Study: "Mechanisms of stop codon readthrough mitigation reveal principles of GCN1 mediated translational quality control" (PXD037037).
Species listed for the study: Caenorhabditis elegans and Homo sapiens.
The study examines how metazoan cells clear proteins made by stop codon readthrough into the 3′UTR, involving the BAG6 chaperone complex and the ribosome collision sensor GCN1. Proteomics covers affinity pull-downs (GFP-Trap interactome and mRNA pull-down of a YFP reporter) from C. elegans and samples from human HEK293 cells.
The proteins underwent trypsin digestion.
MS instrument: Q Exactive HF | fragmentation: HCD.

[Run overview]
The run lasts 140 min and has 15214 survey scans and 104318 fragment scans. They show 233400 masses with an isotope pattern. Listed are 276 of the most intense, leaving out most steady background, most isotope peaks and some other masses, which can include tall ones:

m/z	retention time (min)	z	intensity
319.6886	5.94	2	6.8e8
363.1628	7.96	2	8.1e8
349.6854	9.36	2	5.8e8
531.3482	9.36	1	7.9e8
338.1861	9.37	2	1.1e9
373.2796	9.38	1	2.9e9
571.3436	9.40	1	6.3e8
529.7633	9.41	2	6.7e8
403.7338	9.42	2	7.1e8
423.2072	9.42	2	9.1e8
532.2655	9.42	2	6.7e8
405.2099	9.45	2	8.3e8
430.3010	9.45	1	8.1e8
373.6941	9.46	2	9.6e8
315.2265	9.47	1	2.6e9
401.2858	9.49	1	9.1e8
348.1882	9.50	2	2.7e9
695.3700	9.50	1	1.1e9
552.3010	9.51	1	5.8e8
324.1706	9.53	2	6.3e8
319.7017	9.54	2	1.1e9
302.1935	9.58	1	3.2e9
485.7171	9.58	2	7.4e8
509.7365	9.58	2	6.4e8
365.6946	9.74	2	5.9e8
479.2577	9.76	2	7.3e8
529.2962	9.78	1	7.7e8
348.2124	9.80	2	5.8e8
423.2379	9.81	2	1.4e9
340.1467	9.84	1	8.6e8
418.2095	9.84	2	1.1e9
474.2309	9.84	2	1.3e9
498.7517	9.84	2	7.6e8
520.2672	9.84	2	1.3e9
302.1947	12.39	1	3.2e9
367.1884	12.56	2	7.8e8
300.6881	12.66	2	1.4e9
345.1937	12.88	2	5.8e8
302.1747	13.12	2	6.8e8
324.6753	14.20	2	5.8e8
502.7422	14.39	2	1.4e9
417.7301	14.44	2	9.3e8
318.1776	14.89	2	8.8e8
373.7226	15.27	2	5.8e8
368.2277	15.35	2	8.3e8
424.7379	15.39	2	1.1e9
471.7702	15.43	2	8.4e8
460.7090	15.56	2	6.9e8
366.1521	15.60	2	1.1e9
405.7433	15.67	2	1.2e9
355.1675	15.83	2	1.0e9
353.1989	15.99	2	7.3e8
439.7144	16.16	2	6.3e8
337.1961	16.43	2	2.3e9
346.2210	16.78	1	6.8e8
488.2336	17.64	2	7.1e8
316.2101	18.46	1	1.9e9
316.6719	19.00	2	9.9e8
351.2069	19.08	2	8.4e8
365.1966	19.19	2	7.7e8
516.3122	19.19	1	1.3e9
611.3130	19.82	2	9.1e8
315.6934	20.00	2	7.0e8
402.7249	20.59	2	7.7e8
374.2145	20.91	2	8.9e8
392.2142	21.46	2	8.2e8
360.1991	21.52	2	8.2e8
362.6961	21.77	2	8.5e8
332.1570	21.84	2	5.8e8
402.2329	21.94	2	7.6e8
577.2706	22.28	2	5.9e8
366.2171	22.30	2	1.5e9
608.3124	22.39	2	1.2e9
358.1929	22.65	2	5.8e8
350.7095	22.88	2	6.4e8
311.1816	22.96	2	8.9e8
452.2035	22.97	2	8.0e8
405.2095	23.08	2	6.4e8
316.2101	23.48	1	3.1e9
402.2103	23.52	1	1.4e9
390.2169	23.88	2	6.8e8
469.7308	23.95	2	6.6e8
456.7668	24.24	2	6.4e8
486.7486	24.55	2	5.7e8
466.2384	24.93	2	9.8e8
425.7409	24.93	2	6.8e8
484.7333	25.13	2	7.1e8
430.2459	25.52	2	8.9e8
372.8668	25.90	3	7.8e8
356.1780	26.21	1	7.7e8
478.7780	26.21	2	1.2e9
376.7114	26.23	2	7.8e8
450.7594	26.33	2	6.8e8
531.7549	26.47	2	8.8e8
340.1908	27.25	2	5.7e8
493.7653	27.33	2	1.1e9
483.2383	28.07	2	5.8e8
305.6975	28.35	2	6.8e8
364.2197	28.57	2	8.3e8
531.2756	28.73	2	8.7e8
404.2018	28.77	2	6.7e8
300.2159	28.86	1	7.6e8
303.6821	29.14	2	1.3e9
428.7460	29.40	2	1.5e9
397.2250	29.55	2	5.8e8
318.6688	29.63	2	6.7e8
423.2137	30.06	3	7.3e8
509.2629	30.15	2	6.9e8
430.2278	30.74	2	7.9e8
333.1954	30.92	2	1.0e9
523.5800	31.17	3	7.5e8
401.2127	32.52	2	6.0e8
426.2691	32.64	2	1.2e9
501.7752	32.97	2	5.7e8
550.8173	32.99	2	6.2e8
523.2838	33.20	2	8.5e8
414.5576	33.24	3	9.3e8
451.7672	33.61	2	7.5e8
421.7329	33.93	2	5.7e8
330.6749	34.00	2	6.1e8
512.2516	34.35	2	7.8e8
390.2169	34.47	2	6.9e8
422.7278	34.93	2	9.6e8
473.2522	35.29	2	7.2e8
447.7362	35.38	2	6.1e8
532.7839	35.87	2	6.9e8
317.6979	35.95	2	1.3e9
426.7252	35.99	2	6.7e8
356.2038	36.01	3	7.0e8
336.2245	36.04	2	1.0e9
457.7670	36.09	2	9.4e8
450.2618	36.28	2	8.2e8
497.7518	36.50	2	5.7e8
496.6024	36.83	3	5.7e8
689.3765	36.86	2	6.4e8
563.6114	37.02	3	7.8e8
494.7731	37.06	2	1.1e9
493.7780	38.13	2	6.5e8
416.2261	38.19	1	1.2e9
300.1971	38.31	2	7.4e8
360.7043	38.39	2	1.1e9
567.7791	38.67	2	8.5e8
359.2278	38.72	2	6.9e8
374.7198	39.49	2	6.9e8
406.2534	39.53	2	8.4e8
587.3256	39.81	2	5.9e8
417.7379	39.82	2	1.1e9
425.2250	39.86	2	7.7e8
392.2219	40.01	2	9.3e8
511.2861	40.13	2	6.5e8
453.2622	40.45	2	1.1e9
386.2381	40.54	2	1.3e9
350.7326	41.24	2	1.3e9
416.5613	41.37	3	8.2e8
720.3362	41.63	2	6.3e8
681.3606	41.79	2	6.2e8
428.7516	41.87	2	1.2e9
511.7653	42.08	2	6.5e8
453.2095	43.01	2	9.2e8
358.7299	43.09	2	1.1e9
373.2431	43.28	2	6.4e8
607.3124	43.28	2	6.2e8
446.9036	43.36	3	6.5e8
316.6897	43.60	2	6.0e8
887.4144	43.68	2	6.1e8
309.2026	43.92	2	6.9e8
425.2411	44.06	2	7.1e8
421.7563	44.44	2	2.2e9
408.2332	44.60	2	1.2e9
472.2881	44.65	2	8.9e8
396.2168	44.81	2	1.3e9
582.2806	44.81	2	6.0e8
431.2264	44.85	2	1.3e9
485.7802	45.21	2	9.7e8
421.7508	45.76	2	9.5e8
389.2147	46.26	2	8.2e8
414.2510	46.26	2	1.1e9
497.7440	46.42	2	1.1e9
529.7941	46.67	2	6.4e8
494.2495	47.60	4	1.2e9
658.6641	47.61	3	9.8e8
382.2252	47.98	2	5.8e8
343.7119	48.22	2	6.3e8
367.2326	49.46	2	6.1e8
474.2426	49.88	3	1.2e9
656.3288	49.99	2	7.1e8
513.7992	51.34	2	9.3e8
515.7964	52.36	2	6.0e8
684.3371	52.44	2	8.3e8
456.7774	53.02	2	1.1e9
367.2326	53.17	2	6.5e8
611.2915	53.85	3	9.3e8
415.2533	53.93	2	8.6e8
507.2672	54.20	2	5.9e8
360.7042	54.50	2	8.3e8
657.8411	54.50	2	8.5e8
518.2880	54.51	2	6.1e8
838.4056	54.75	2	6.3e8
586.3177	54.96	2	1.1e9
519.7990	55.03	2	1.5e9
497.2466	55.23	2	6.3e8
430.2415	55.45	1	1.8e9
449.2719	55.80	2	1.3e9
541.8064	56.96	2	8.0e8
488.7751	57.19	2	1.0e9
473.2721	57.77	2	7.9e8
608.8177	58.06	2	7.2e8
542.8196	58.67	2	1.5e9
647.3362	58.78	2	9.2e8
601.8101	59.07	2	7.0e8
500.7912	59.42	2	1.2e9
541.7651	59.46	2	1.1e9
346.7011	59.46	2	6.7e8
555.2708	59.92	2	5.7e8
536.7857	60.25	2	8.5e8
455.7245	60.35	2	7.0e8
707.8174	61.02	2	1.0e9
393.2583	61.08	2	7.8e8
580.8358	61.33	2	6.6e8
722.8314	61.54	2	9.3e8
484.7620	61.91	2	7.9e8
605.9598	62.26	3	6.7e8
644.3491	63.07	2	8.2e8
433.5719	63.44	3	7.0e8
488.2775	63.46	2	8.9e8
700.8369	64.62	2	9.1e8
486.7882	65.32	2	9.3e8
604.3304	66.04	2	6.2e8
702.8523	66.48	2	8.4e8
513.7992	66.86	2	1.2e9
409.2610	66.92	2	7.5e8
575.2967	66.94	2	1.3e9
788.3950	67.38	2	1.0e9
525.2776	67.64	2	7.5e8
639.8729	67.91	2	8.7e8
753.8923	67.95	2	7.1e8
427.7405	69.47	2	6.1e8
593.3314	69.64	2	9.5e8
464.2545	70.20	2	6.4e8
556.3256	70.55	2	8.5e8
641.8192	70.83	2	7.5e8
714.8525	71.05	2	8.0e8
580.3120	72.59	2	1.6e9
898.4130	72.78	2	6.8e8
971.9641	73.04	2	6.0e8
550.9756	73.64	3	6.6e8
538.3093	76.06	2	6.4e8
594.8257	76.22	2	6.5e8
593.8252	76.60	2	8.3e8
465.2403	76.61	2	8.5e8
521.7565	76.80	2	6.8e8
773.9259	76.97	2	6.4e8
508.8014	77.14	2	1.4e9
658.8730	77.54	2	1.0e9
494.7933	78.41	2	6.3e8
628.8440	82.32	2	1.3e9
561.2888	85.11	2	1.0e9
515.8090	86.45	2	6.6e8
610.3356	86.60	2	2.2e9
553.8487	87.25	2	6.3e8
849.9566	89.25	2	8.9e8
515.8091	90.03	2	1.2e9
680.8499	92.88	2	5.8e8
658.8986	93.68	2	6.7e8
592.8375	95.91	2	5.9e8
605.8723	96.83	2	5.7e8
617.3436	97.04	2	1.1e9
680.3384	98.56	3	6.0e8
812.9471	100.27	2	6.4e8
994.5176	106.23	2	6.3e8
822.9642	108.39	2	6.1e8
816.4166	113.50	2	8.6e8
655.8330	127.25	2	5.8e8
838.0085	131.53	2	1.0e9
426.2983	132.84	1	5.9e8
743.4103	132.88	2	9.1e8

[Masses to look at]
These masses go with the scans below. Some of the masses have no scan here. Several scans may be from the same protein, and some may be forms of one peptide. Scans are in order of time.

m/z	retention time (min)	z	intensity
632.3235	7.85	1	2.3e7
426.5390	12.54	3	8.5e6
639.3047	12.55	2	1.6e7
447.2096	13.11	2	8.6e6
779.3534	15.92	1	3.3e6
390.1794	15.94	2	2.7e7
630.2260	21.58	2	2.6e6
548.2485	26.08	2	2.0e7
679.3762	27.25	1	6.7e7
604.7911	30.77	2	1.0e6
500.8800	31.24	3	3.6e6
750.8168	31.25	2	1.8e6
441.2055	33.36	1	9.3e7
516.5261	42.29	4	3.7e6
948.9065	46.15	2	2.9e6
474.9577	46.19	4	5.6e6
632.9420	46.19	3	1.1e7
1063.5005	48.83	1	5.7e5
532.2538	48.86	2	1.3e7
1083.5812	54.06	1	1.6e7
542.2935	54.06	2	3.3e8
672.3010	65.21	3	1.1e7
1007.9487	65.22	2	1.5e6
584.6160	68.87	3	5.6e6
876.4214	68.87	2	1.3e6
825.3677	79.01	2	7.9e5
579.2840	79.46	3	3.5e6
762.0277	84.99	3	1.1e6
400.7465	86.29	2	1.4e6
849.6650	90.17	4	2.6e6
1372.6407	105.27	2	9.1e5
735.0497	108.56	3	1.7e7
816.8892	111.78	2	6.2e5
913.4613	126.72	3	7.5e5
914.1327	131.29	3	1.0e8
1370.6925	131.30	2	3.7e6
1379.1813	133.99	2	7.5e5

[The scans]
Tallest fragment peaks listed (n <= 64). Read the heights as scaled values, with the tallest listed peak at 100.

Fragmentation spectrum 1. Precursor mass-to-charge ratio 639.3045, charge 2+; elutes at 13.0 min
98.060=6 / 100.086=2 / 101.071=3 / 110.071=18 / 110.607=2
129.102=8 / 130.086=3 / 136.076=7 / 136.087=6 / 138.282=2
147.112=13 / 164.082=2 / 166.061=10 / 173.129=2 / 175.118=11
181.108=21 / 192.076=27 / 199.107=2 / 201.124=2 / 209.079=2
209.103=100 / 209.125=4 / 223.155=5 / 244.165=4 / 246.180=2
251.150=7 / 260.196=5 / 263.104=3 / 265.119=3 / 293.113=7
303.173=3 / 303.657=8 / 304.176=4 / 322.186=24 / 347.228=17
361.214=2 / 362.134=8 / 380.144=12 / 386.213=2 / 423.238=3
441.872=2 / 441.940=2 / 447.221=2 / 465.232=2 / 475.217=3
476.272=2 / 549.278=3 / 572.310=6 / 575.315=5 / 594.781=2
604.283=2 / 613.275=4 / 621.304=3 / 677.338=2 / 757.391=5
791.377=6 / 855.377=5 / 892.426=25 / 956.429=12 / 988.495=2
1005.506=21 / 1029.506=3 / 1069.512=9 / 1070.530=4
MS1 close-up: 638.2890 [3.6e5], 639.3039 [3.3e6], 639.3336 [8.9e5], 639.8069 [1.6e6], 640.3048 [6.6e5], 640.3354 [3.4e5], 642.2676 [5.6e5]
Marked peaks:
101.071: immonium Q
110.071: immonium H
136.076: immonium Y
175.118: y1
181.108: a2
209.103: b2
223.155: int. HL-CO
251.150: int. HL
303.173: y2
304.176: b3-H2O
322.186: b3
386.213: y3-CH4SO
423.238: b4
549.278: y4-CH4SO
594.781: y9-H2O++
613.275: y4
677.338: y5-CH4SO
791.377: y6-CH4SO
855.377: y6
892.426: y7-CH4SO
956.429: y7
1005.506: y8-CH4SO
1069.512: y8
Proposed peptides:
  AHLTNQYM[Oxidation]QR | 99%
From: Polyadenylate-binding protein 1 (PABPC1, P11940, Homo sapiens) (or a close relative)

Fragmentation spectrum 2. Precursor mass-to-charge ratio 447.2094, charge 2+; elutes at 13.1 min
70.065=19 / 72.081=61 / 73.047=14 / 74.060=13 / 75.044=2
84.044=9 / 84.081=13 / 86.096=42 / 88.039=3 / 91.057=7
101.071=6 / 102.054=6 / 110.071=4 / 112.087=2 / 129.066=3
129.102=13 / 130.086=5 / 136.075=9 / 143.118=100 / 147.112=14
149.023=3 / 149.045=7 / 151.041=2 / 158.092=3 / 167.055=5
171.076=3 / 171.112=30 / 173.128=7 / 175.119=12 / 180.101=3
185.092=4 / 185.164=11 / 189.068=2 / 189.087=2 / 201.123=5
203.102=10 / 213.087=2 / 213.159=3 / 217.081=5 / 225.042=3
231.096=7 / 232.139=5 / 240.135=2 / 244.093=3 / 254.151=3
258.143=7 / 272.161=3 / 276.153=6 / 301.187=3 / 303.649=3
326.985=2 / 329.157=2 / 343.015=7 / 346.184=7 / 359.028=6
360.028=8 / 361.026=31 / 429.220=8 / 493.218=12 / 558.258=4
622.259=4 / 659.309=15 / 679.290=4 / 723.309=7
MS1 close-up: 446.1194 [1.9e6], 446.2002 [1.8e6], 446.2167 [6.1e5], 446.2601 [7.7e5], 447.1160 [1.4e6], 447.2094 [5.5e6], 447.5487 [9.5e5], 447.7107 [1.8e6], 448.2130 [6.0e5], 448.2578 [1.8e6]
Marked peaks:
72.081: immonium V
74.060: immonium T
84.044: immonium E-H2O
102.054: immonium E
112.087: immonium R-NH3
143.118: a2
158.092: y1-NH3
171.112: b2
175.119: y1
232.139: y2
254.151: b3-H2O
272.161: b3
329.157: y3-NH3
346.184: y3
429.220: y4-CH4SO
493.218: y4
558.258: y5-CH4SO
622.259: y5
659.309: y6-CH4SO
723.309: y6
Proposed peptides:
  AVTEM[Oxidation]NGR | 99%
From: Polyadenylate-binding protein 1 (PABPC1, P11940, Homo sapiens) (or a close relative)

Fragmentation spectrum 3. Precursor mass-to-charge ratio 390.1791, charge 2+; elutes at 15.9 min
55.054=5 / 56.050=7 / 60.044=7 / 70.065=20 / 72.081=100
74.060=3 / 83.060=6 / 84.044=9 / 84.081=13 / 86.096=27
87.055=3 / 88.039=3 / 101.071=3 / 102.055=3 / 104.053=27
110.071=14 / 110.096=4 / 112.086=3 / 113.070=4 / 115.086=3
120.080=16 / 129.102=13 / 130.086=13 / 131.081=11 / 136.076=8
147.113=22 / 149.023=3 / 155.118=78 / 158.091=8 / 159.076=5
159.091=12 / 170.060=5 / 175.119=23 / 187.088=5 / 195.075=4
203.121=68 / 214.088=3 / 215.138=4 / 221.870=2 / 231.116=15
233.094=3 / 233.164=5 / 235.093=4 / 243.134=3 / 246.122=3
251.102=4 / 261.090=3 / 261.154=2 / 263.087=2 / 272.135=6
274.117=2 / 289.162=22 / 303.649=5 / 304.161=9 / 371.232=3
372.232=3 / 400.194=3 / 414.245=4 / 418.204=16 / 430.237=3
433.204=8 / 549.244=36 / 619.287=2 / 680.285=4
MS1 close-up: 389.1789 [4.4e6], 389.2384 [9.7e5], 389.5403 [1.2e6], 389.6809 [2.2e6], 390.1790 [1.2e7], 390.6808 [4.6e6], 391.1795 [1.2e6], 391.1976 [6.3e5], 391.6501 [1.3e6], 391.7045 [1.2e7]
Marked peaks:
72.081: immonium V
84.044: immonium E-H2O
102.055: immonium E
104.053: immonium M
112.086: immonium R-NH3
158.091: y1-NH3
175.119: y1
203.121: a2
231.116: b2
233.094: int. ME-CO
235.093: int. MM-CO
261.090: int. ME
263.087: int. MM
272.135: y3-NH3
289.162: y3
400.194: y4-H2O
418.204: y4
549.244: y5
680.285: y6
Proposed peptides:
  VMMEGGR | 99%
From: Polyadenylate-binding protein 1 (PABPC1, P11940, Homo sapiens) (or a close relative)

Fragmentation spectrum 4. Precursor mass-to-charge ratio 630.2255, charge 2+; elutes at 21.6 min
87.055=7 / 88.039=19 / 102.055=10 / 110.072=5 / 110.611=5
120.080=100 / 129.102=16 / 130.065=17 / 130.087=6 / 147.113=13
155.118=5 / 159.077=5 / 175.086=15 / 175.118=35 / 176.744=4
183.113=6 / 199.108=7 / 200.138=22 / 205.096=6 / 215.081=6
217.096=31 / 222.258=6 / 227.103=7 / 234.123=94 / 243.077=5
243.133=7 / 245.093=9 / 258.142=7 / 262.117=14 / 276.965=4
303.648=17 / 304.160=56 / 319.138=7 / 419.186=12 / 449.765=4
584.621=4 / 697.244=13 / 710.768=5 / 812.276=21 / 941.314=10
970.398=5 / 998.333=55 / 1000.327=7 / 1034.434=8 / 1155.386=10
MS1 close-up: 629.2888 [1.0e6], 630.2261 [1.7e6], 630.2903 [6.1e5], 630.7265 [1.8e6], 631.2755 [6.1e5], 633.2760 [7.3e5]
Marked peaks:
87.055: a1
88.039: immonium D
102.055: immonium E
120.080: immonium F
175.118: y1
205.096: int. FG
234.123: a2
245.093: b2-NH3
262.117: b2
304.160: y2
319.138: b3
419.186: y3
697.244: y5
812.276: y6
941.314: y7
998.333: y8
Proposed peptides:
  NFGEDM[Dioxidation]DDER | 90%
From: Polyadenylate-binding protein 1 (PABPC1, P11940, Homo sapiens) (or a close relative)

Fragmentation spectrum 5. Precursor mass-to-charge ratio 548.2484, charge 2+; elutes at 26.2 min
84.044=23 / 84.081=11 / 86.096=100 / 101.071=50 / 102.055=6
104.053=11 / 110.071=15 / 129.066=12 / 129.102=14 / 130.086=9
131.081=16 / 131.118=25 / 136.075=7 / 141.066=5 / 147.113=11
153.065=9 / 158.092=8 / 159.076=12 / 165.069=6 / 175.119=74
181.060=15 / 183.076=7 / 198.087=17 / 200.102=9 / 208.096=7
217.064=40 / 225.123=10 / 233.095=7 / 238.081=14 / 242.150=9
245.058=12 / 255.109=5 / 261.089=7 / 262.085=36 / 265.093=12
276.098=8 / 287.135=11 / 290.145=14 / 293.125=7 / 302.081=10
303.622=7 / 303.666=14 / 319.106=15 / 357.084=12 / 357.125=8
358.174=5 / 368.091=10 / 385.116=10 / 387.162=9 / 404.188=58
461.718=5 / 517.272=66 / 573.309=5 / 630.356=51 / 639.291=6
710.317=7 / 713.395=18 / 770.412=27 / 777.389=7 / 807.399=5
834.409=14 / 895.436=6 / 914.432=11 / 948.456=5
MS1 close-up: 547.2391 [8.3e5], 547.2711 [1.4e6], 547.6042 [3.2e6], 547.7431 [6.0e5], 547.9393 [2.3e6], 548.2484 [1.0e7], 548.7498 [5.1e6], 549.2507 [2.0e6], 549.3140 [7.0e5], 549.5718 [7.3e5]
Marked peaks:
86.096: immonium L/I
104.053: immonium M
158.092: y1-NH3
175.119: y1
198.087: b2-CH4SO
245.058: b2-NH3
255.109: b3-CH4SO
262.085: b2
290.145: y2
302.081: b3-NH3
319.106: b3
387.162: y3-NH3
404.188: y3
517.272: y4
630.356: y5
713.395: y6-CH4SO
770.412: y7-CH4SO
777.389: y6
834.409: y7
948.456: y8
Proposed peptides:
  M[Oxidation]NGM[Oxidation]LLNDR | 99%
From: Polyadenylate-binding protein 1 (PABPC1, P11940, Homo sapiens) (or a close relative)

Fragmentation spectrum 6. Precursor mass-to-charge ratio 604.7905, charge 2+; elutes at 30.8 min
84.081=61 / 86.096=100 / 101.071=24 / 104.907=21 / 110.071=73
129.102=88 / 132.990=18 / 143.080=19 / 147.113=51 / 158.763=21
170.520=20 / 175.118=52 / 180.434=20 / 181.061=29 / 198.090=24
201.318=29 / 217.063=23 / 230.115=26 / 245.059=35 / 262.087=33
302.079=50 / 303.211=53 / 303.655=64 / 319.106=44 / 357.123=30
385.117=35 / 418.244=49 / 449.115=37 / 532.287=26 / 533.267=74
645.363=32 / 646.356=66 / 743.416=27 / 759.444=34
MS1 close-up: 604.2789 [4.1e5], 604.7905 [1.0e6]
Marked peaks:
84.081: immonium K-NH3
86.096: immonium L/I
129.102: y1-H2O
147.113: y1
245.059: b2-NH3
262.087: b2
302.079: b3-NH3
303.211: y2
319.106: b3
418.244: y3
533.267: y4
646.356: y5
759.444: y6
Proposed peptides:
  M[Oxidation]NGMLLN[Deamidated]DRK | 98%
From: Polyadenylate-binding protein 1 (PABPC1, P11940, Homo sapiens) (or a close relative)

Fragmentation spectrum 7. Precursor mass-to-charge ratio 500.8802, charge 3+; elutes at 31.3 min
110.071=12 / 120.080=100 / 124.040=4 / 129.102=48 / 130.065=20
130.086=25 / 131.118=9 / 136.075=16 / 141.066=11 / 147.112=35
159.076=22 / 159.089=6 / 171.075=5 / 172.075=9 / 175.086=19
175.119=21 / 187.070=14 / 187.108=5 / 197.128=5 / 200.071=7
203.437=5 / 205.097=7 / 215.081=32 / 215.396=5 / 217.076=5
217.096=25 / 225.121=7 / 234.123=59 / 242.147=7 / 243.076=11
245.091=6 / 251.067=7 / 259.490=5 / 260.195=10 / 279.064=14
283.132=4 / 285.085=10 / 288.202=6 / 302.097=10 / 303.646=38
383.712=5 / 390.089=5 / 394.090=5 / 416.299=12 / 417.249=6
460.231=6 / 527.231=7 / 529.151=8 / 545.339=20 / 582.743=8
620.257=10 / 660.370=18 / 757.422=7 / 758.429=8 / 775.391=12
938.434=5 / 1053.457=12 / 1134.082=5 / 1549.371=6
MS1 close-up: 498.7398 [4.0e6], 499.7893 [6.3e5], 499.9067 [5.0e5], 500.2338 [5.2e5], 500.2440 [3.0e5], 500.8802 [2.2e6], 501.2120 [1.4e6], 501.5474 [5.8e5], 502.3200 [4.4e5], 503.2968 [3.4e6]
Compared with scan 4, the neutral mass is about 241.18 Da heavier. Shifted by that mass: scan 4's y1 to 416.299 (y3 here), y2 to 545.339 (y4 here), y3 to 660.370 (y5 here), y5 to 938.434 (y7 here), y6 to 1053.457 (y8 here).
Marked peaks:
120.080: immonium F
129.102: y1-H2O
130.086: y1-NH3
147.112: y1
159.076: int. GE-CO
187.070: int. GE
205.097: int. FG
234.123: a2
245.091: b2-NH3
260.195: y2
279.064: int. DM[Dioxidation]
302.097: int. GED
394.090: int. DM[Dioxidation]D
416.299: y3
527.231: y8++
545.339: y4
582.743: y9-H2O++
620.257: y10++
660.370: y5
775.391: y6
938.434: y7
1053.457: y8
Proposed peptides:
  NFGEDM[Dioxidation]DDERLK | 90%
From: Polyadenylate-binding protein 1 (PABPC1, P11940, Homo sapiens) (or a close relative)

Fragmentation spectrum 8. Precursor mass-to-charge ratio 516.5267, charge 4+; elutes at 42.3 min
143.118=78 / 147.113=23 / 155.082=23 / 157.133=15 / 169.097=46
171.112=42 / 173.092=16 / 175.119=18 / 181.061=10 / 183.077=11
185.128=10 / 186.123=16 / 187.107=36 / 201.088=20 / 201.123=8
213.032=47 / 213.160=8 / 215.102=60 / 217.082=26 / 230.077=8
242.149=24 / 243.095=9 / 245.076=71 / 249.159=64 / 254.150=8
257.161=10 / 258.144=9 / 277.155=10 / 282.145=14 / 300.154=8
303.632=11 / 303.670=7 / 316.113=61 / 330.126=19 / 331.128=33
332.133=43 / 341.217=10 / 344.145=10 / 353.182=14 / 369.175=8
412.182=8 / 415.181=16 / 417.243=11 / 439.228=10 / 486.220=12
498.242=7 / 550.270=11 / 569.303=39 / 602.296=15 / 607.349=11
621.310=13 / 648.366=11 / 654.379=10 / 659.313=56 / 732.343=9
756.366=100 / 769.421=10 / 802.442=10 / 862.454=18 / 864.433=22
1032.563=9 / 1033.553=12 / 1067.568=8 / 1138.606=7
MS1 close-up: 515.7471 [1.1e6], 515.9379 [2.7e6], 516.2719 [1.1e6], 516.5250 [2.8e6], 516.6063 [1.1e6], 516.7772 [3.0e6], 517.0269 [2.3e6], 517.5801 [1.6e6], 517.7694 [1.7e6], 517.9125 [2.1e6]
Marked peaks:
147.113: y1
187.107: a2
215.102: b2
257.161: y2-H2O
258.144: y2-NH3
344.145: b3
415.181: b4
417.243: y4
802.442: y7
Proposed peptides:
  VDEAVAVLQAHQAK[Carbamidomethyl]EAAQK | 35%
  another sequence or form | 65%
From: Polyadenylate-binding protein 1 (PABPC1, P11940, Homo sapiens), if the peptide is right

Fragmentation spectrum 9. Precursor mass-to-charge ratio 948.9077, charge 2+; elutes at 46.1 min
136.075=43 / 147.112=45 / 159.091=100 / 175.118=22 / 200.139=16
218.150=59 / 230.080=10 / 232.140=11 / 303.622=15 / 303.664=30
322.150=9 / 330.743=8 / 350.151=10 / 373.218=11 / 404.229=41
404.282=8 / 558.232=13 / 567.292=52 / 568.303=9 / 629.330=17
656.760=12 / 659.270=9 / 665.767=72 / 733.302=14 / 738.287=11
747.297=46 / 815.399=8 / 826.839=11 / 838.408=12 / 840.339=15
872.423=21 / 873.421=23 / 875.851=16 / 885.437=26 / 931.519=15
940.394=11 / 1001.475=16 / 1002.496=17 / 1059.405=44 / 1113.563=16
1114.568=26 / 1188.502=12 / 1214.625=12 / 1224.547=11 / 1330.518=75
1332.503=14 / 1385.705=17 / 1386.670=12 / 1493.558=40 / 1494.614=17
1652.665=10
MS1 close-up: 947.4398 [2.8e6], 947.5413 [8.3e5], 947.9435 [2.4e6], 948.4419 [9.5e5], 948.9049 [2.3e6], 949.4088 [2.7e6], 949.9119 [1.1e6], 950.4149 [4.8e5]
Marked peaks:
136.075: immonium Y
147.112: y1
159.091: immonium W
200.139: y2-H2O
218.150: y2
350.151: int. YW
404.229: y3
558.232: b5
567.292: y4
656.760: b12-H2O++
665.767: b12++
738.287: b13-H2O++
747.297: b13++
838.408: y7
840.339: b14++
875.851: b15++
940.394: precursor-NH3++
1059.405: b9
1224.547: y10
1330.518: b12
Proposed peptides:
  GTFHDDRDDGVDYWAK | 90%
From: a variant or close relative of Bcl-2-associated transcription factor 1 (BCLAF1, Q9NYF8, Homo sapiens)
Another precursor seems to contribute: EAYM[Oxidation]GNVLQGGEGQAPTR (2+, m/z 947.44): y1 175.118, y3 373.218, y8 815.399, y9 872.423, y11 1113.563

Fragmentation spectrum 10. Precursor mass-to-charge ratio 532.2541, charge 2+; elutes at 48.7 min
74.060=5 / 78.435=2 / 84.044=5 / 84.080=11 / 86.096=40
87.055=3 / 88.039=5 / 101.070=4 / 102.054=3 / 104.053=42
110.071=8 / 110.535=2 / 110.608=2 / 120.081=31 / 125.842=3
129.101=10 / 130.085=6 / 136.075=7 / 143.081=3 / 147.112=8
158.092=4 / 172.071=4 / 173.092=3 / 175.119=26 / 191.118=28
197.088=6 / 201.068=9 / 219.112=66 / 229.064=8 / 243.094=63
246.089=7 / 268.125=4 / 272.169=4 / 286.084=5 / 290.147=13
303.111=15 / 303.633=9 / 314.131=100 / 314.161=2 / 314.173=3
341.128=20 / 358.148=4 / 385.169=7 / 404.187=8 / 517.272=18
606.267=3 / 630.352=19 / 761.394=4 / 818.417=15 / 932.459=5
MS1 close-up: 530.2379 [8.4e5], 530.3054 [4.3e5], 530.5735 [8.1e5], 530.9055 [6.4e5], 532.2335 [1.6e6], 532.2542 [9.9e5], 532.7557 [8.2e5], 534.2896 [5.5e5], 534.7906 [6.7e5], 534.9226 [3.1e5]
Compared with scan 5, this peptide measures about 31.99 Da lighter. The peaks in common include that scan's y1, y2, y3, y4 and y5.
Marked peaks:
86.096: immonium L/I
87.055: immonium N
88.039: immonium D
104.053: immonium M
158.092: y1-NH3
175.119: y1
229.064: b2-NH3
246.089: b2
286.084: b3-NH3
290.147: y2
303.111: b3
404.187: y3
517.272: y4
630.352: y5
761.394: y6
818.417: y7
932.459: y8
Proposed peptides:
  MNGMLLNDR | 99%
From: Polyadenylate-binding protein 1 (PABPC1, P11940, Homo sapiens) (or a close relative)

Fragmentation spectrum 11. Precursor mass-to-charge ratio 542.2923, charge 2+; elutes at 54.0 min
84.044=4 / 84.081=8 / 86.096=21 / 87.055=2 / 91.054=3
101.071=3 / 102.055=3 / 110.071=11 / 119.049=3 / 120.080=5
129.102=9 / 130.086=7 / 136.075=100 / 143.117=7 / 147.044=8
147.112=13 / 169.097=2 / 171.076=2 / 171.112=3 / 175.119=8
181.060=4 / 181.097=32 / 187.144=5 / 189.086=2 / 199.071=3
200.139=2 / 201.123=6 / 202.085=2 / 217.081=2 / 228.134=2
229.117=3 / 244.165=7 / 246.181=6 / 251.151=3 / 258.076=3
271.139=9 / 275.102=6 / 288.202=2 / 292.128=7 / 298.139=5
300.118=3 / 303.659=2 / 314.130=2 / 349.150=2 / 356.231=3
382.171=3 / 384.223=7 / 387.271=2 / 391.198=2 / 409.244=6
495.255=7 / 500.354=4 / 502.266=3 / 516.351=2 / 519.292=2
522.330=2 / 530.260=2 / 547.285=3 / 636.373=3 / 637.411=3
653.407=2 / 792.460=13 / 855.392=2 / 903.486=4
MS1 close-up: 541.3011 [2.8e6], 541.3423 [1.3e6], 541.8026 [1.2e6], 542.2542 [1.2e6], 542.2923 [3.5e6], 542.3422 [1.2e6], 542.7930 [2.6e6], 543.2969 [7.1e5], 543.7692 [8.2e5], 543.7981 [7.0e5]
Marked peaks:
84.044: immonium Q-NH3
84.081: immonium K-NH3
86.096: immonium L/I
87.055: immonium N
101.071: immonium Q
129.102: y1-H2O
130.086: y1-NH3
136.075: immonium Y
147.112: y1
200.139: int. NL-CO
228.134: int. NL
246.181: y2
271.139: int. GVN
275.102: b2-NH3
292.128: b2
349.150: b3
384.223: int. GVNL
391.198: int. NLY
409.244: y3
522.330: y4
636.373: y5
792.460: y7
903.486: y8-NH3
Proposed peptides:
  YQGVNLYVK | 99%
From: Polyadenylate-binding protein 1 (PABPC1, P11940, Homo sapiens) (or a close relative)

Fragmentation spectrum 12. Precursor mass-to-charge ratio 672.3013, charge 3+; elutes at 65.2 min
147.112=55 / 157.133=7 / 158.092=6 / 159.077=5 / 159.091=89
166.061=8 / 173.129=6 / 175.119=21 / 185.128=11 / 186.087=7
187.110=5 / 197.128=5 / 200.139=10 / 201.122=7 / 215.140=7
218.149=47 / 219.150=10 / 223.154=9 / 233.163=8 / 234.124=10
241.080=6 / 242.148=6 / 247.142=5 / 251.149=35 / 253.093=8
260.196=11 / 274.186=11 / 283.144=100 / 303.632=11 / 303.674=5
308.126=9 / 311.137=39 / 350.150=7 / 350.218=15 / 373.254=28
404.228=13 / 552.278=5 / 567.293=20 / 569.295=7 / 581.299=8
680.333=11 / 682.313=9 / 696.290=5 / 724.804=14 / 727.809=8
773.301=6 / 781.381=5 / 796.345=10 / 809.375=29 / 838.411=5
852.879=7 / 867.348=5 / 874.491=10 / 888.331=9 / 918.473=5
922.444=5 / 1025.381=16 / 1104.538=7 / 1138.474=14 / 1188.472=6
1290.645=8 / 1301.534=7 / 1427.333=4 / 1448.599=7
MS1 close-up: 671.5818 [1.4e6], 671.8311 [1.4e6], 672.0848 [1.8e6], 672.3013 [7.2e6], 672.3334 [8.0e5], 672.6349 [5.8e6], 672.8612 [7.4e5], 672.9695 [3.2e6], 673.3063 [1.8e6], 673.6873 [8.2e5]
Marked peaks:
147.112: y1
159.091: immonium W
200.139: y2-H2O
201.122: y2-NH3
218.149: y2
223.154: int. LH-CO
251.149: int. LH
253.093: int. HD
283.144: a2
311.137: b2
350.150: int. YW
404.228: y3
567.293: y4
682.313: y5
724.804: b12++
727.809: y12++
781.381: y6
796.345: y13++
838.411: y7
852.879: y14++
1448.599: b12
Proposed peptides:
  YFLHDDRDDGVDYWAK | 99%
From: Bcl-2-associated transcription factor 1 (BCLAF1, Q9NYF8, Homo sapiens)

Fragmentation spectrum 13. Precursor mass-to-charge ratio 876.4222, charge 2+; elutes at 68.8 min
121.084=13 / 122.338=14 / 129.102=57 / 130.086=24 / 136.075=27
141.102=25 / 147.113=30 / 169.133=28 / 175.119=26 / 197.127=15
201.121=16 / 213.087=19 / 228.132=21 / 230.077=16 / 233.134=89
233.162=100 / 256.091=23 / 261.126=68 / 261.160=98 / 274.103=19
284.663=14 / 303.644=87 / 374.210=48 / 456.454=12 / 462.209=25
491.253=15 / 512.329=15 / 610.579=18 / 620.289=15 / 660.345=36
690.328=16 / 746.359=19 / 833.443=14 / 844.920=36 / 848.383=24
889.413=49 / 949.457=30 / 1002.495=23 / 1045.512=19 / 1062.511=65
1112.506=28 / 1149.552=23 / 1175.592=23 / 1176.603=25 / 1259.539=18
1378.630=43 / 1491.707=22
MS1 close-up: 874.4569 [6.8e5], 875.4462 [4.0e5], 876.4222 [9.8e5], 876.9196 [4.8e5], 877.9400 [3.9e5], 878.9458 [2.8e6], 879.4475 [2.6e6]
Marked peaks:
129.102: y1-H2O
130.086: y1-NH3
147.113: y1
197.127: b2-CH4SO
233.134: a2
261.126: b2
374.210: b3
660.345: y5
746.359: y12++
889.413: y7
1002.495: y8
1149.552: y9
1378.630: y11
1491.707: y12
Proposed peptides:
  M[Oxidation]LLNDFLNDQNRDK | 99%
From: Hydroxymethylglutaryl-CoA synthase, cytoplasmic (HMGCS1, Q01581, Homo sapiens)

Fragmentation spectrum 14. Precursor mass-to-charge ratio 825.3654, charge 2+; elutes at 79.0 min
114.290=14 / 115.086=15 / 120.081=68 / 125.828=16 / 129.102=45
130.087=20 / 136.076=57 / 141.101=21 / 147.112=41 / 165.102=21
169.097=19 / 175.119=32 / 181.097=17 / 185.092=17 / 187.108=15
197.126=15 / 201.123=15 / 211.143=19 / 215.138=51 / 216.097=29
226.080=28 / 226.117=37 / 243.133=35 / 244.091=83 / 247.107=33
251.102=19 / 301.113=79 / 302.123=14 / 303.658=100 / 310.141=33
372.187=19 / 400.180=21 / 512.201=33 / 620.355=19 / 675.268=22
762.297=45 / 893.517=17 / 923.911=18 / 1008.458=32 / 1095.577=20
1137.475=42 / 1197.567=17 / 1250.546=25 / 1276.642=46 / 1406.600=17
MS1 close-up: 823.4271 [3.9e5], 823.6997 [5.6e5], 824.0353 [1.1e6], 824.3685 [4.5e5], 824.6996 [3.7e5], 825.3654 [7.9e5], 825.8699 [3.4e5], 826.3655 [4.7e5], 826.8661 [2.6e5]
Marked peaks:
120.081: immonium F
129.102: y1-H2O
130.087: y1-NH3
136.076: immonium Y
147.112: y1
169.097: int. VS-H2O
187.108: int. VS
215.138: int. IE-CO
216.097: a2
226.080: b2-H2O
243.133: int. IE
244.091: b2
251.102: int. SY
301.113: b3
310.141: y2
372.187: a4
400.180: b4
512.201: y4
675.268: y5
762.297: y6
1137.475: y9
1250.546: y10
Proposed peptides:
  NEGVIEFVSYSDM[Dioxidation]K | 90%
From: Serine/arginine-rich splicing factor 4 (SRSF4, Q08170, Homo sapiens)

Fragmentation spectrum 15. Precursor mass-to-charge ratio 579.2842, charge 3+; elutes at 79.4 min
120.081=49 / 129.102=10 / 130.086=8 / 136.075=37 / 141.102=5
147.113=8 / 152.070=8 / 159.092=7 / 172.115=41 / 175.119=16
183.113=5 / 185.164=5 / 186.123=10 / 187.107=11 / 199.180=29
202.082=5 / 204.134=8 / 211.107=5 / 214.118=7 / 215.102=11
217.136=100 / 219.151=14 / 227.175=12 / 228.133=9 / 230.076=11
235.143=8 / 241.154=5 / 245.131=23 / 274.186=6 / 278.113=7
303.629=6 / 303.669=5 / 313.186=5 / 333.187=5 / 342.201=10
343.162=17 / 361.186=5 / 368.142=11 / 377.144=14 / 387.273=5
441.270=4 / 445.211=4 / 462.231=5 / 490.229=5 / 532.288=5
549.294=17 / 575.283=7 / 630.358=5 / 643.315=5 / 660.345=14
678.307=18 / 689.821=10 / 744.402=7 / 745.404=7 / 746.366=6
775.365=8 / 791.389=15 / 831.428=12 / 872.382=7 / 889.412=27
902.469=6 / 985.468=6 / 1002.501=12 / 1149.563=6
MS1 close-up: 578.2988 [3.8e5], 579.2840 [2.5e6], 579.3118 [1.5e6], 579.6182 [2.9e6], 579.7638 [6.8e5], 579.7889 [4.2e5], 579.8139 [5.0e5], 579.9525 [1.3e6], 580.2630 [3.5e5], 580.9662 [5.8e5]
Against scan 13, the neutral mass is about 16.00 Da lighter. The peaks in common include that scan's y1, y5, y7, y8, y9 and y12++. Moved by the same mass: scan 13's b2 to 245.131.
Marked peaks:
120.081: immonium F
129.102: y1-H2O
130.086: y1-NH3
147.113: y1
217.136: a2
245.131: b2
343.162: int. LND
377.144: int. NDF
445.211: y7++
490.229: int. LNDF
532.288: y4
575.283: y9++
643.315: y5-NH3
660.345: y5
689.821: y11++
746.366: y12++
775.365: y6
872.382: y7-NH3
889.412: y7
985.468: y8-NH3
1002.501: y8
1149.563: y9
Proposed peptides:
  MLLNDFLNDQNRDK | 99%
From: Hydroxymethylglutaryl-CoA synthase, cytoplasmic (HMGCS1, Q01581, Homo sapiens)

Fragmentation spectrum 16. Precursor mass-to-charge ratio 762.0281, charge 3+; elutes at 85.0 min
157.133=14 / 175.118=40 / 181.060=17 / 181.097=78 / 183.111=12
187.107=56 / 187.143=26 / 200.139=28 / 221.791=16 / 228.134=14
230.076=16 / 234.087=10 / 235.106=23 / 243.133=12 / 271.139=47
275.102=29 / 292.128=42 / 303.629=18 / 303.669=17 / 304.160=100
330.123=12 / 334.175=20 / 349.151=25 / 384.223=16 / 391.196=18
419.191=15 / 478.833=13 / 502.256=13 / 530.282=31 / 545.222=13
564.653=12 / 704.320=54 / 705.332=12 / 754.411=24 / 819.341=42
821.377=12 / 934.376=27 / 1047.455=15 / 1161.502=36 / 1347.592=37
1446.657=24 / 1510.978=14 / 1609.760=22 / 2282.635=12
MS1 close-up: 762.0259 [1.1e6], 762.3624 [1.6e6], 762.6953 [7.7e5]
Relative to scan 11, the neutral mass is about 1200.49 Da heavier. Recurring here: scan 11's b2 and b3. Moved by the same mass: that scan's y1 to 1347.592 (y11 here), y2 to 1446.657 (y12 here), y3 to 1609.760 (y13 here).
Marked peaks:
175.118: y1
200.139: int. NL-CO
228.134: int. NL
271.139: int. GVN
275.102: b2-NH3
292.128: b2
304.160: y2
349.151: b3
384.223: int. GVNL
391.196: int. NLY
419.191: y3
704.320: y6
819.341: y7
821.377: b7-NH3
934.376: y8
1047.455: y9
1161.502: y10
1347.592: y11
1446.657: y12
1609.760: y13
Proposed peptides:
  YQGVNLYVK[Carboxymethyl]NLDDGIDDER | 75%
  another sequence or form | 25%
From: Polyadenylate-binding protein 1 (PABPC1, P11940, Homo sapiens), if the peptide is right

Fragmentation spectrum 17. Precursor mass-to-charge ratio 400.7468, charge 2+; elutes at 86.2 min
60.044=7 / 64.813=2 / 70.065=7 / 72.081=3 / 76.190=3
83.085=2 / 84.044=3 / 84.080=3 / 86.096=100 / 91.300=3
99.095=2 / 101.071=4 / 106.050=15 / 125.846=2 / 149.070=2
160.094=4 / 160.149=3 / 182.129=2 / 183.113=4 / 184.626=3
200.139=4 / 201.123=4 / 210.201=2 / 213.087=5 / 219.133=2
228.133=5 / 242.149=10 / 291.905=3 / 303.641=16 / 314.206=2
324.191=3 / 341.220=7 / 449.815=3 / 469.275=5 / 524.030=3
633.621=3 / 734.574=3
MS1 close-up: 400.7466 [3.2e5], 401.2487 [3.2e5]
Marked peaks:
60.044: immonium S
72.081: immonium V
84.044: immonium Q-NH3
86.096: immonium L/I
101.071: a1
106.050: y1
200.139: a2
201.123: y2-H2O
219.133: y2
228.133: b2
242.149: int. LQ
314.206: y3-H2O
324.191: b3-NH3
341.220: b3
469.275: b4
Proposed peptides:
  QVLQLLS | 98%
From: Protein cholesin (CHLSN, Q9BRJ6, Homo sapiens) (or a close relative)

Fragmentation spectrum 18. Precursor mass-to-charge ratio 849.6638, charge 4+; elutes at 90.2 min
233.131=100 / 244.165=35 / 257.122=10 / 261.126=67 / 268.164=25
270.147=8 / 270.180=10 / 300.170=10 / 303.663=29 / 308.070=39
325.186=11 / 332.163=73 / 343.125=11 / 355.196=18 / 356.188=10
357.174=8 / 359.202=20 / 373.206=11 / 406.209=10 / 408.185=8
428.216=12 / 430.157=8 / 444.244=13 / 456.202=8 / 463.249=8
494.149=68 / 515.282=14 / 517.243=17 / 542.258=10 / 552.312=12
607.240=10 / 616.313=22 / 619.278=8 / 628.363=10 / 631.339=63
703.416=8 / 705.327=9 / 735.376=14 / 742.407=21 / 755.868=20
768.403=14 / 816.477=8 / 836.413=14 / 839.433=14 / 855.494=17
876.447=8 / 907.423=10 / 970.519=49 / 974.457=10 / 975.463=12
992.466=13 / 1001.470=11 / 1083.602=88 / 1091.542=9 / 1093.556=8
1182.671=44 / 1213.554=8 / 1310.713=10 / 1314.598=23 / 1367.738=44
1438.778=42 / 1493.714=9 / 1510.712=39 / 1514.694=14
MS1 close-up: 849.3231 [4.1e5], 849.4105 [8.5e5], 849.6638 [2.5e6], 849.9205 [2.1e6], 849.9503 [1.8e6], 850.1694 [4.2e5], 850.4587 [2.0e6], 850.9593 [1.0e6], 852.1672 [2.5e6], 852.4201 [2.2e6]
Marked peaks: none made
Proposed peptides: no confident match
Several fragments fit a peptide of similar m/z: M[Oxidation]IAGQVLDINLAAEPK (2+, m/z 849.96): y2 244.165, b2 261.126, b3 332.163, y3 373.206, y4 444.244, y5 515.282, b5 517.243, b6 616.313, y6 628.363, y7 742.407, y8 855.494, y9 970.519, y10 1083.602, y11 1182.671

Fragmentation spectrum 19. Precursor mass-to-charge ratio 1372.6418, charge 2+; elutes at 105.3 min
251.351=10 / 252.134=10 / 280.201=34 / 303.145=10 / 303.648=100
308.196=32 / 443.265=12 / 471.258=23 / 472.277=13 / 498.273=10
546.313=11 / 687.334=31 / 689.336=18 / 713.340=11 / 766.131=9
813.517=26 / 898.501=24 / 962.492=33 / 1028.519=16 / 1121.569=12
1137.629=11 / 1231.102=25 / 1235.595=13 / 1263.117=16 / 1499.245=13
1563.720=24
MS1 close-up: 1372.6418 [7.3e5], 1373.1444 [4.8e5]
Marked peaks:
472.277: b4
687.334: y5
962.492: b8
Proposed peptides:
  LTEKQAQYLGMSC[Carbamidomethyl]DGPFKPDHYR selected as M+3 | 55%
  another sequence or form | 45%
From: Adenosylhomocysteinase (AHCY, P23526, Homo sapiens), if the peptide is right

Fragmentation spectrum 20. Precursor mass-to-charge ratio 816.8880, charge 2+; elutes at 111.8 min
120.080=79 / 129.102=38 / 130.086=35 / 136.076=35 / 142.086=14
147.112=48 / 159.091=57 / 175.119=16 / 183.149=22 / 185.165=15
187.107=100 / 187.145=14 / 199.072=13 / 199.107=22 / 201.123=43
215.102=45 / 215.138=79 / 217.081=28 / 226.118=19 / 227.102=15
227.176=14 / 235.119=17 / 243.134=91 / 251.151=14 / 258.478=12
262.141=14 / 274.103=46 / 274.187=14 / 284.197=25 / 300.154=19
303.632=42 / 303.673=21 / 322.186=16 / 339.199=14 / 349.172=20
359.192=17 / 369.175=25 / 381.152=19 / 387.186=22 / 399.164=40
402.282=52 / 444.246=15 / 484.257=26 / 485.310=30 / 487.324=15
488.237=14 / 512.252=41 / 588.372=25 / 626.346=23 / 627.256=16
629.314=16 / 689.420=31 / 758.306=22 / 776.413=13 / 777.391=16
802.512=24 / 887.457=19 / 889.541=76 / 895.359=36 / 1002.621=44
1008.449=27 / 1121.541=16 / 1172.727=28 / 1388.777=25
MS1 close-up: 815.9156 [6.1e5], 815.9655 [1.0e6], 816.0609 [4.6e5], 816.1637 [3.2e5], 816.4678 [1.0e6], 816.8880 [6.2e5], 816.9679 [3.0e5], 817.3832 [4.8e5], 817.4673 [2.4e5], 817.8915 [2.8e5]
Marked peaks:
129.102: y1-H2O
130.086: y1-NH3
136.076: immonium Y
147.112: y1
159.091: immonium W
262.141: y2
349.172: y3
381.152: b3-H2O
399.164: b3
484.257: a4
512.252: b4
627.256: y5
758.306: y6
895.359: y7
1008.449: y8
1121.541: y9
Proposed peptides:
  [Gln->pyro-Glu]-QTWLLLHMYDSDK | 99%
From: Protein cholesin (CHLSN, Q9BRJ6, Homo sapiens)
Another precursor seems to contribute: IESEGLLSLTTQLVK (2+, m/z 815.97): b2 243.134, y4 487.324, y5 588.372, b6 629.314, y6 689.420, y8 889.541, y9 1002.621, y11 1172.727

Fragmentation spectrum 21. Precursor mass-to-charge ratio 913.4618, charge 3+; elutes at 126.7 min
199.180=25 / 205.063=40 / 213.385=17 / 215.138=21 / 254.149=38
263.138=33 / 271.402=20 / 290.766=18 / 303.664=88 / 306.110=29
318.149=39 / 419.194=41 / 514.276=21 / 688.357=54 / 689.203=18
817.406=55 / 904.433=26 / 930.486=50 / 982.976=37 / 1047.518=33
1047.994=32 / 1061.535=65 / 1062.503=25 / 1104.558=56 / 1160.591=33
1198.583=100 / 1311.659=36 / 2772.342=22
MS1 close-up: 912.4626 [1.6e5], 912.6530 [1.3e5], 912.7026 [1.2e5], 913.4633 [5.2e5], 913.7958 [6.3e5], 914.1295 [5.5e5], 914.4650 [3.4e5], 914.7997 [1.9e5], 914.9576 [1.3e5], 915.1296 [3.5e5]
Marked peaks:
205.063: int. GM[Oxidation]
215.138: b2
254.149: b3-H2O
306.110: int. TGM[Oxidation]
318.149: int. GM[Oxidation]L
419.194: b4
514.276: b5-H2O
688.357: y6
817.406: y7
930.486: y8
982.976: y17++
1047.518: y18++
1061.535: y9
1160.591: y20++
1198.583: y10
1311.659: y11
Proposed peptides:
  ITGM[Oxidation]LLEID[Dehydrated]NSELLHMLESPESLR | 30%
  ITGM[Oxidation]LLEIDNS[Dehydrated]ELLHMLESPESLR | 5%
  another sequence or form | 65%
Positional isomers that this scan does not fully resolve.
From: Polyadenylate-binding protein 1 (PABPC1, P11940, Homo sapiens) (or a close relative), if the peptide is right

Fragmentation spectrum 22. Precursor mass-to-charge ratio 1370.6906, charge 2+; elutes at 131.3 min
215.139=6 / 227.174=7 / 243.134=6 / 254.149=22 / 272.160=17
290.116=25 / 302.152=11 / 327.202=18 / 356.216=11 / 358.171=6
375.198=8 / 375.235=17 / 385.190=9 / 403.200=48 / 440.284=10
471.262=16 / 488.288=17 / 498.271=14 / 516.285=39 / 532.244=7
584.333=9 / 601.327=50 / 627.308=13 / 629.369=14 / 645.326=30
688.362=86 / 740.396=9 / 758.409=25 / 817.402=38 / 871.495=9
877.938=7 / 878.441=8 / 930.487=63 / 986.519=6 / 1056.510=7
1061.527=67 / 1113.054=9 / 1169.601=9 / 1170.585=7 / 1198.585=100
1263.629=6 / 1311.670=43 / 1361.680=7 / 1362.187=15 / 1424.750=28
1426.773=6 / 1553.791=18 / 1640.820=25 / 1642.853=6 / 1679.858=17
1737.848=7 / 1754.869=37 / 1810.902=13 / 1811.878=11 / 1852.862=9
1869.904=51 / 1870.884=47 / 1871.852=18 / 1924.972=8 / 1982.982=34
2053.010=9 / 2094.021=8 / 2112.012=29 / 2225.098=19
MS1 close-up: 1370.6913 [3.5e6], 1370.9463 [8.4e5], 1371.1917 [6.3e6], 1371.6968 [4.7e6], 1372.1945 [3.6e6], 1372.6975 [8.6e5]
Marked peaks:
215.139: b2
227.174: int. LL
243.134: int. LE
254.149: b3-H2O
272.160: b3
290.116: int. TGM
302.152: int. GML
356.216: int. LLE
375.235: y3
385.190: b4-H2O
403.200: b4
488.288: a5
498.271: b5-H2O
516.285: b5
601.327: y5
629.369: b6
688.362: y6
740.396: b7-H2O
758.409: b7
817.402: y7
871.495: b8
877.938: y15++
878.441: y15++ M+1
930.487: y8
986.519: b9
1056.510: y18++
1061.527: y9
1113.054: y19++
1169.601: y20++
1198.585: y10
1263.629: y22++
1311.670: y11
1361.680: precursor-H2O++
1362.187: precursor-NH3++
1424.750: y12
1553.791: y13
1640.820: y14
1679.858: b15
1737.848: y15-NH3
1754.869: y15
1810.902: b16
1852.862: y16-NH3
1869.904: y16
1982.982: y17
2053.010: b18
2094.021: y18-H2O
2112.012: y18
2225.098: y19
Proposed peptides:
  ITGMLLEIDNSELLHMLESPESLR | 99%
From: Polyadenylate-binding protein 1 (PABPC1, P11940, Homo sapiens) (or a close relative)

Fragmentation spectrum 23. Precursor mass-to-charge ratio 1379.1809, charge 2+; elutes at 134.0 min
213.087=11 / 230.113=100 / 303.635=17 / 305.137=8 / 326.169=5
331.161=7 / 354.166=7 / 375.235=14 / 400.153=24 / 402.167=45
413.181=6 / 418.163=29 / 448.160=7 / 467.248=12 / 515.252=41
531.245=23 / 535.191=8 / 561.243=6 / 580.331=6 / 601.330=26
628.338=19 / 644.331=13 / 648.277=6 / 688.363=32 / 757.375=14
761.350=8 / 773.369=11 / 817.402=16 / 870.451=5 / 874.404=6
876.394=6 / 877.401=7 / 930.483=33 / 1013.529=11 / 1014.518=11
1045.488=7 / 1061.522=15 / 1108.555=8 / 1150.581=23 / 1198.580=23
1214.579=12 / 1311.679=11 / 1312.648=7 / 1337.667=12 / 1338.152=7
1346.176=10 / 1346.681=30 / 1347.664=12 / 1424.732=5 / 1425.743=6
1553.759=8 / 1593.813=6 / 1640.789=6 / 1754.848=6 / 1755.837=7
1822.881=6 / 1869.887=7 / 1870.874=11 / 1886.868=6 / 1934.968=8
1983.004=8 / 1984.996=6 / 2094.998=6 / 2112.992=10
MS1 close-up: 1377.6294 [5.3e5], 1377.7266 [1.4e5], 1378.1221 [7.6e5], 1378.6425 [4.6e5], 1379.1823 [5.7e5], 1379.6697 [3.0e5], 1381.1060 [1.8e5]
Compared with scan 22, the neutral mass is about 16.98 Da heavier. Recurring here: scan 22's y6, y7, y8, y9, y10, y11, y12 and y14.
Marked peaks:
375.235: y3
601.330: y5
688.363: y6
817.402: y7
930.483: y8
1061.522: y9
1198.580: y10
1311.679: y11
1424.732: y12
1425.743: y12 M+1
1640.789: y14
1755.837: y15
1870.874: y16
2094.998: y18-H2O
2112.992: y18
Proposed peptides:
  ITGM[Oxidation]LLEIDN[Deamidated]SELLHMLESPESLR | 60%
  another sequence or form | 40%
From: Polyadenylate-binding protein 1 (PABPC1, P11940, Homo sapiens) (or a close relative), if the peptide is right

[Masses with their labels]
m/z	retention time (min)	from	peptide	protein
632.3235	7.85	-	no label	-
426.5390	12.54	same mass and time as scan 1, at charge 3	AHLTNQYM[Oxidation]QR	PABPC1 (or a close relative)
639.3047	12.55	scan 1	AHLTNQYM[Oxidation]QR	PABPC1 (or a close relative)
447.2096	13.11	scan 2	AVTEM[Oxidation]NGR	PABPC1 (or a close relative)
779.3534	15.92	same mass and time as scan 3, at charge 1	VMMEGGR	PABPC1 (or a close relative)
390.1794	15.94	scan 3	VMMEGGR	PABPC1 (or a close relative)
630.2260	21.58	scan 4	NFGEDM[Dioxidation]DDER	PABPC1 (or a close relative)
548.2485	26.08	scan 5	M[Oxidation]NGM[Oxidation]LLNDR	PABPC1 (or a close relative)
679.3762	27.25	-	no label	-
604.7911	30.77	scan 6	M[Oxidation]NGMLLN[Deamidated]DRK	PABPC1 (or a close relative)
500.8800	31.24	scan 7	NFGEDM[Dioxidation]DDERLK	PABPC1 (or a close relative)
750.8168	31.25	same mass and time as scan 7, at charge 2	NFGEDM[Dioxidation]DDERLK	PABPC1 (or a close relative)
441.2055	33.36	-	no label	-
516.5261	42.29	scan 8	VDEAVAVLQAHQAK[Carbamidomethyl]EAAQK (only a guess)	PABPC1, if the peptide is right
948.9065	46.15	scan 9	GTFHDDRDDGVDYWAK	a variant or close relative of BCLAF1
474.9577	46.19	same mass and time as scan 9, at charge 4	GTFHDDRDDGVDYWAK	a variant or close relative of BCLAF1
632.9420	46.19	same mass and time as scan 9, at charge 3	GTFHDDRDDGVDYWAK	a variant or close relative of BCLAF1
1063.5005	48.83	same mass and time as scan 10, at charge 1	MNGMLLNDR	PABPC1 (or a close relative)
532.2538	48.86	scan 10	MNGMLLNDR	PABPC1 (or a close relative)
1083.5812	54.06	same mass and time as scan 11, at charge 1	YQGVNLYVK	PABPC1 (or a close relative)
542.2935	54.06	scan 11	YQGVNLYVK	PABPC1 (or a close relative)
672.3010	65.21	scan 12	YFLHDDRDDGVDYWAK	BCLAF1
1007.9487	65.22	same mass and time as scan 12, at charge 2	YFLHDDRDDGVDYWAK	BCLAF1
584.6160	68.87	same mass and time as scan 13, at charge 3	M[Oxidation]LLNDFLNDQNRDK	HMGCS1
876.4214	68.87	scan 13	M[Oxidation]LLNDFLNDQNRDK	HMGCS1
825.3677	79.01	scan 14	NEGVIEFVSYSDM[Dioxidation]K	SRSF4
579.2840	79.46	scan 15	MLLNDFLNDQNRDK	HMGCS1
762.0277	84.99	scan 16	YQGVNLYVK[Carboxymethyl]NLDDGIDDER (uncertain)	PABPC1, if the peptide is right
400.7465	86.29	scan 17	QVLQLLS	CHLSN (or a close relative)
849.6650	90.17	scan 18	no label	-
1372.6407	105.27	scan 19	LTEKQAQYLGMSC[Carbamidomethyl]DGPFKPDHYR selected as M+3 (uncertain)	AHCY, if the peptide is right
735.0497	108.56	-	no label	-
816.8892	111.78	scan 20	[Gln->pyro-Glu]-QTWLLLHMYDSDK	CHLSN
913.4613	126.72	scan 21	ITGM[Oxidation]LLEID[Dehydrated]NSELLHMLESPESLR (only a guess)	PABPC1 (or a close relative), if the peptide is right
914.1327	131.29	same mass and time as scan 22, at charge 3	ITGMLLEIDNSELLHMLESPESLR	PABPC1 (or a close relative)
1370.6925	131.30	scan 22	ITGMLLEIDNSELLHMLESPESLR	PABPC1 (or a close relative)
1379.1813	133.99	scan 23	ITGM[Oxidation]LLEIDN[Deamidated]SELLHMLESPESLR (uncertain)	PABPC1 (or a close relative), if the peptide is right

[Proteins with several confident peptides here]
- Scans 1, 2, 3, 4, 5, 6, 7, 10, 11 and 22: 9 peptides of Polyadenylate-binding protein 1 (PABPC1, P11940, Homo sapiens). These scans cover residues 158-167, 197-208, 291-299, 325-331, 349-356, 376-385 and 581-604 of its 636 residues. Each could also come from a close relative. Scans 8, 16, 21 and 23 may belong here too.
- Scans 9 and 12: 2 peptides of Bcl-2-associated transcription factor 1 (BCLAF1, Q9NYF8, Homo sapiens) or of its close relatives.
- Scans 17 and 20: 2 peptides of Protein cholesin (CHLSN, Q9BRJ6, Homo sapiens). These scans cover residues 123-135 and 188-194 of its 194 residues. 1 of the peptides could also come from a close relative.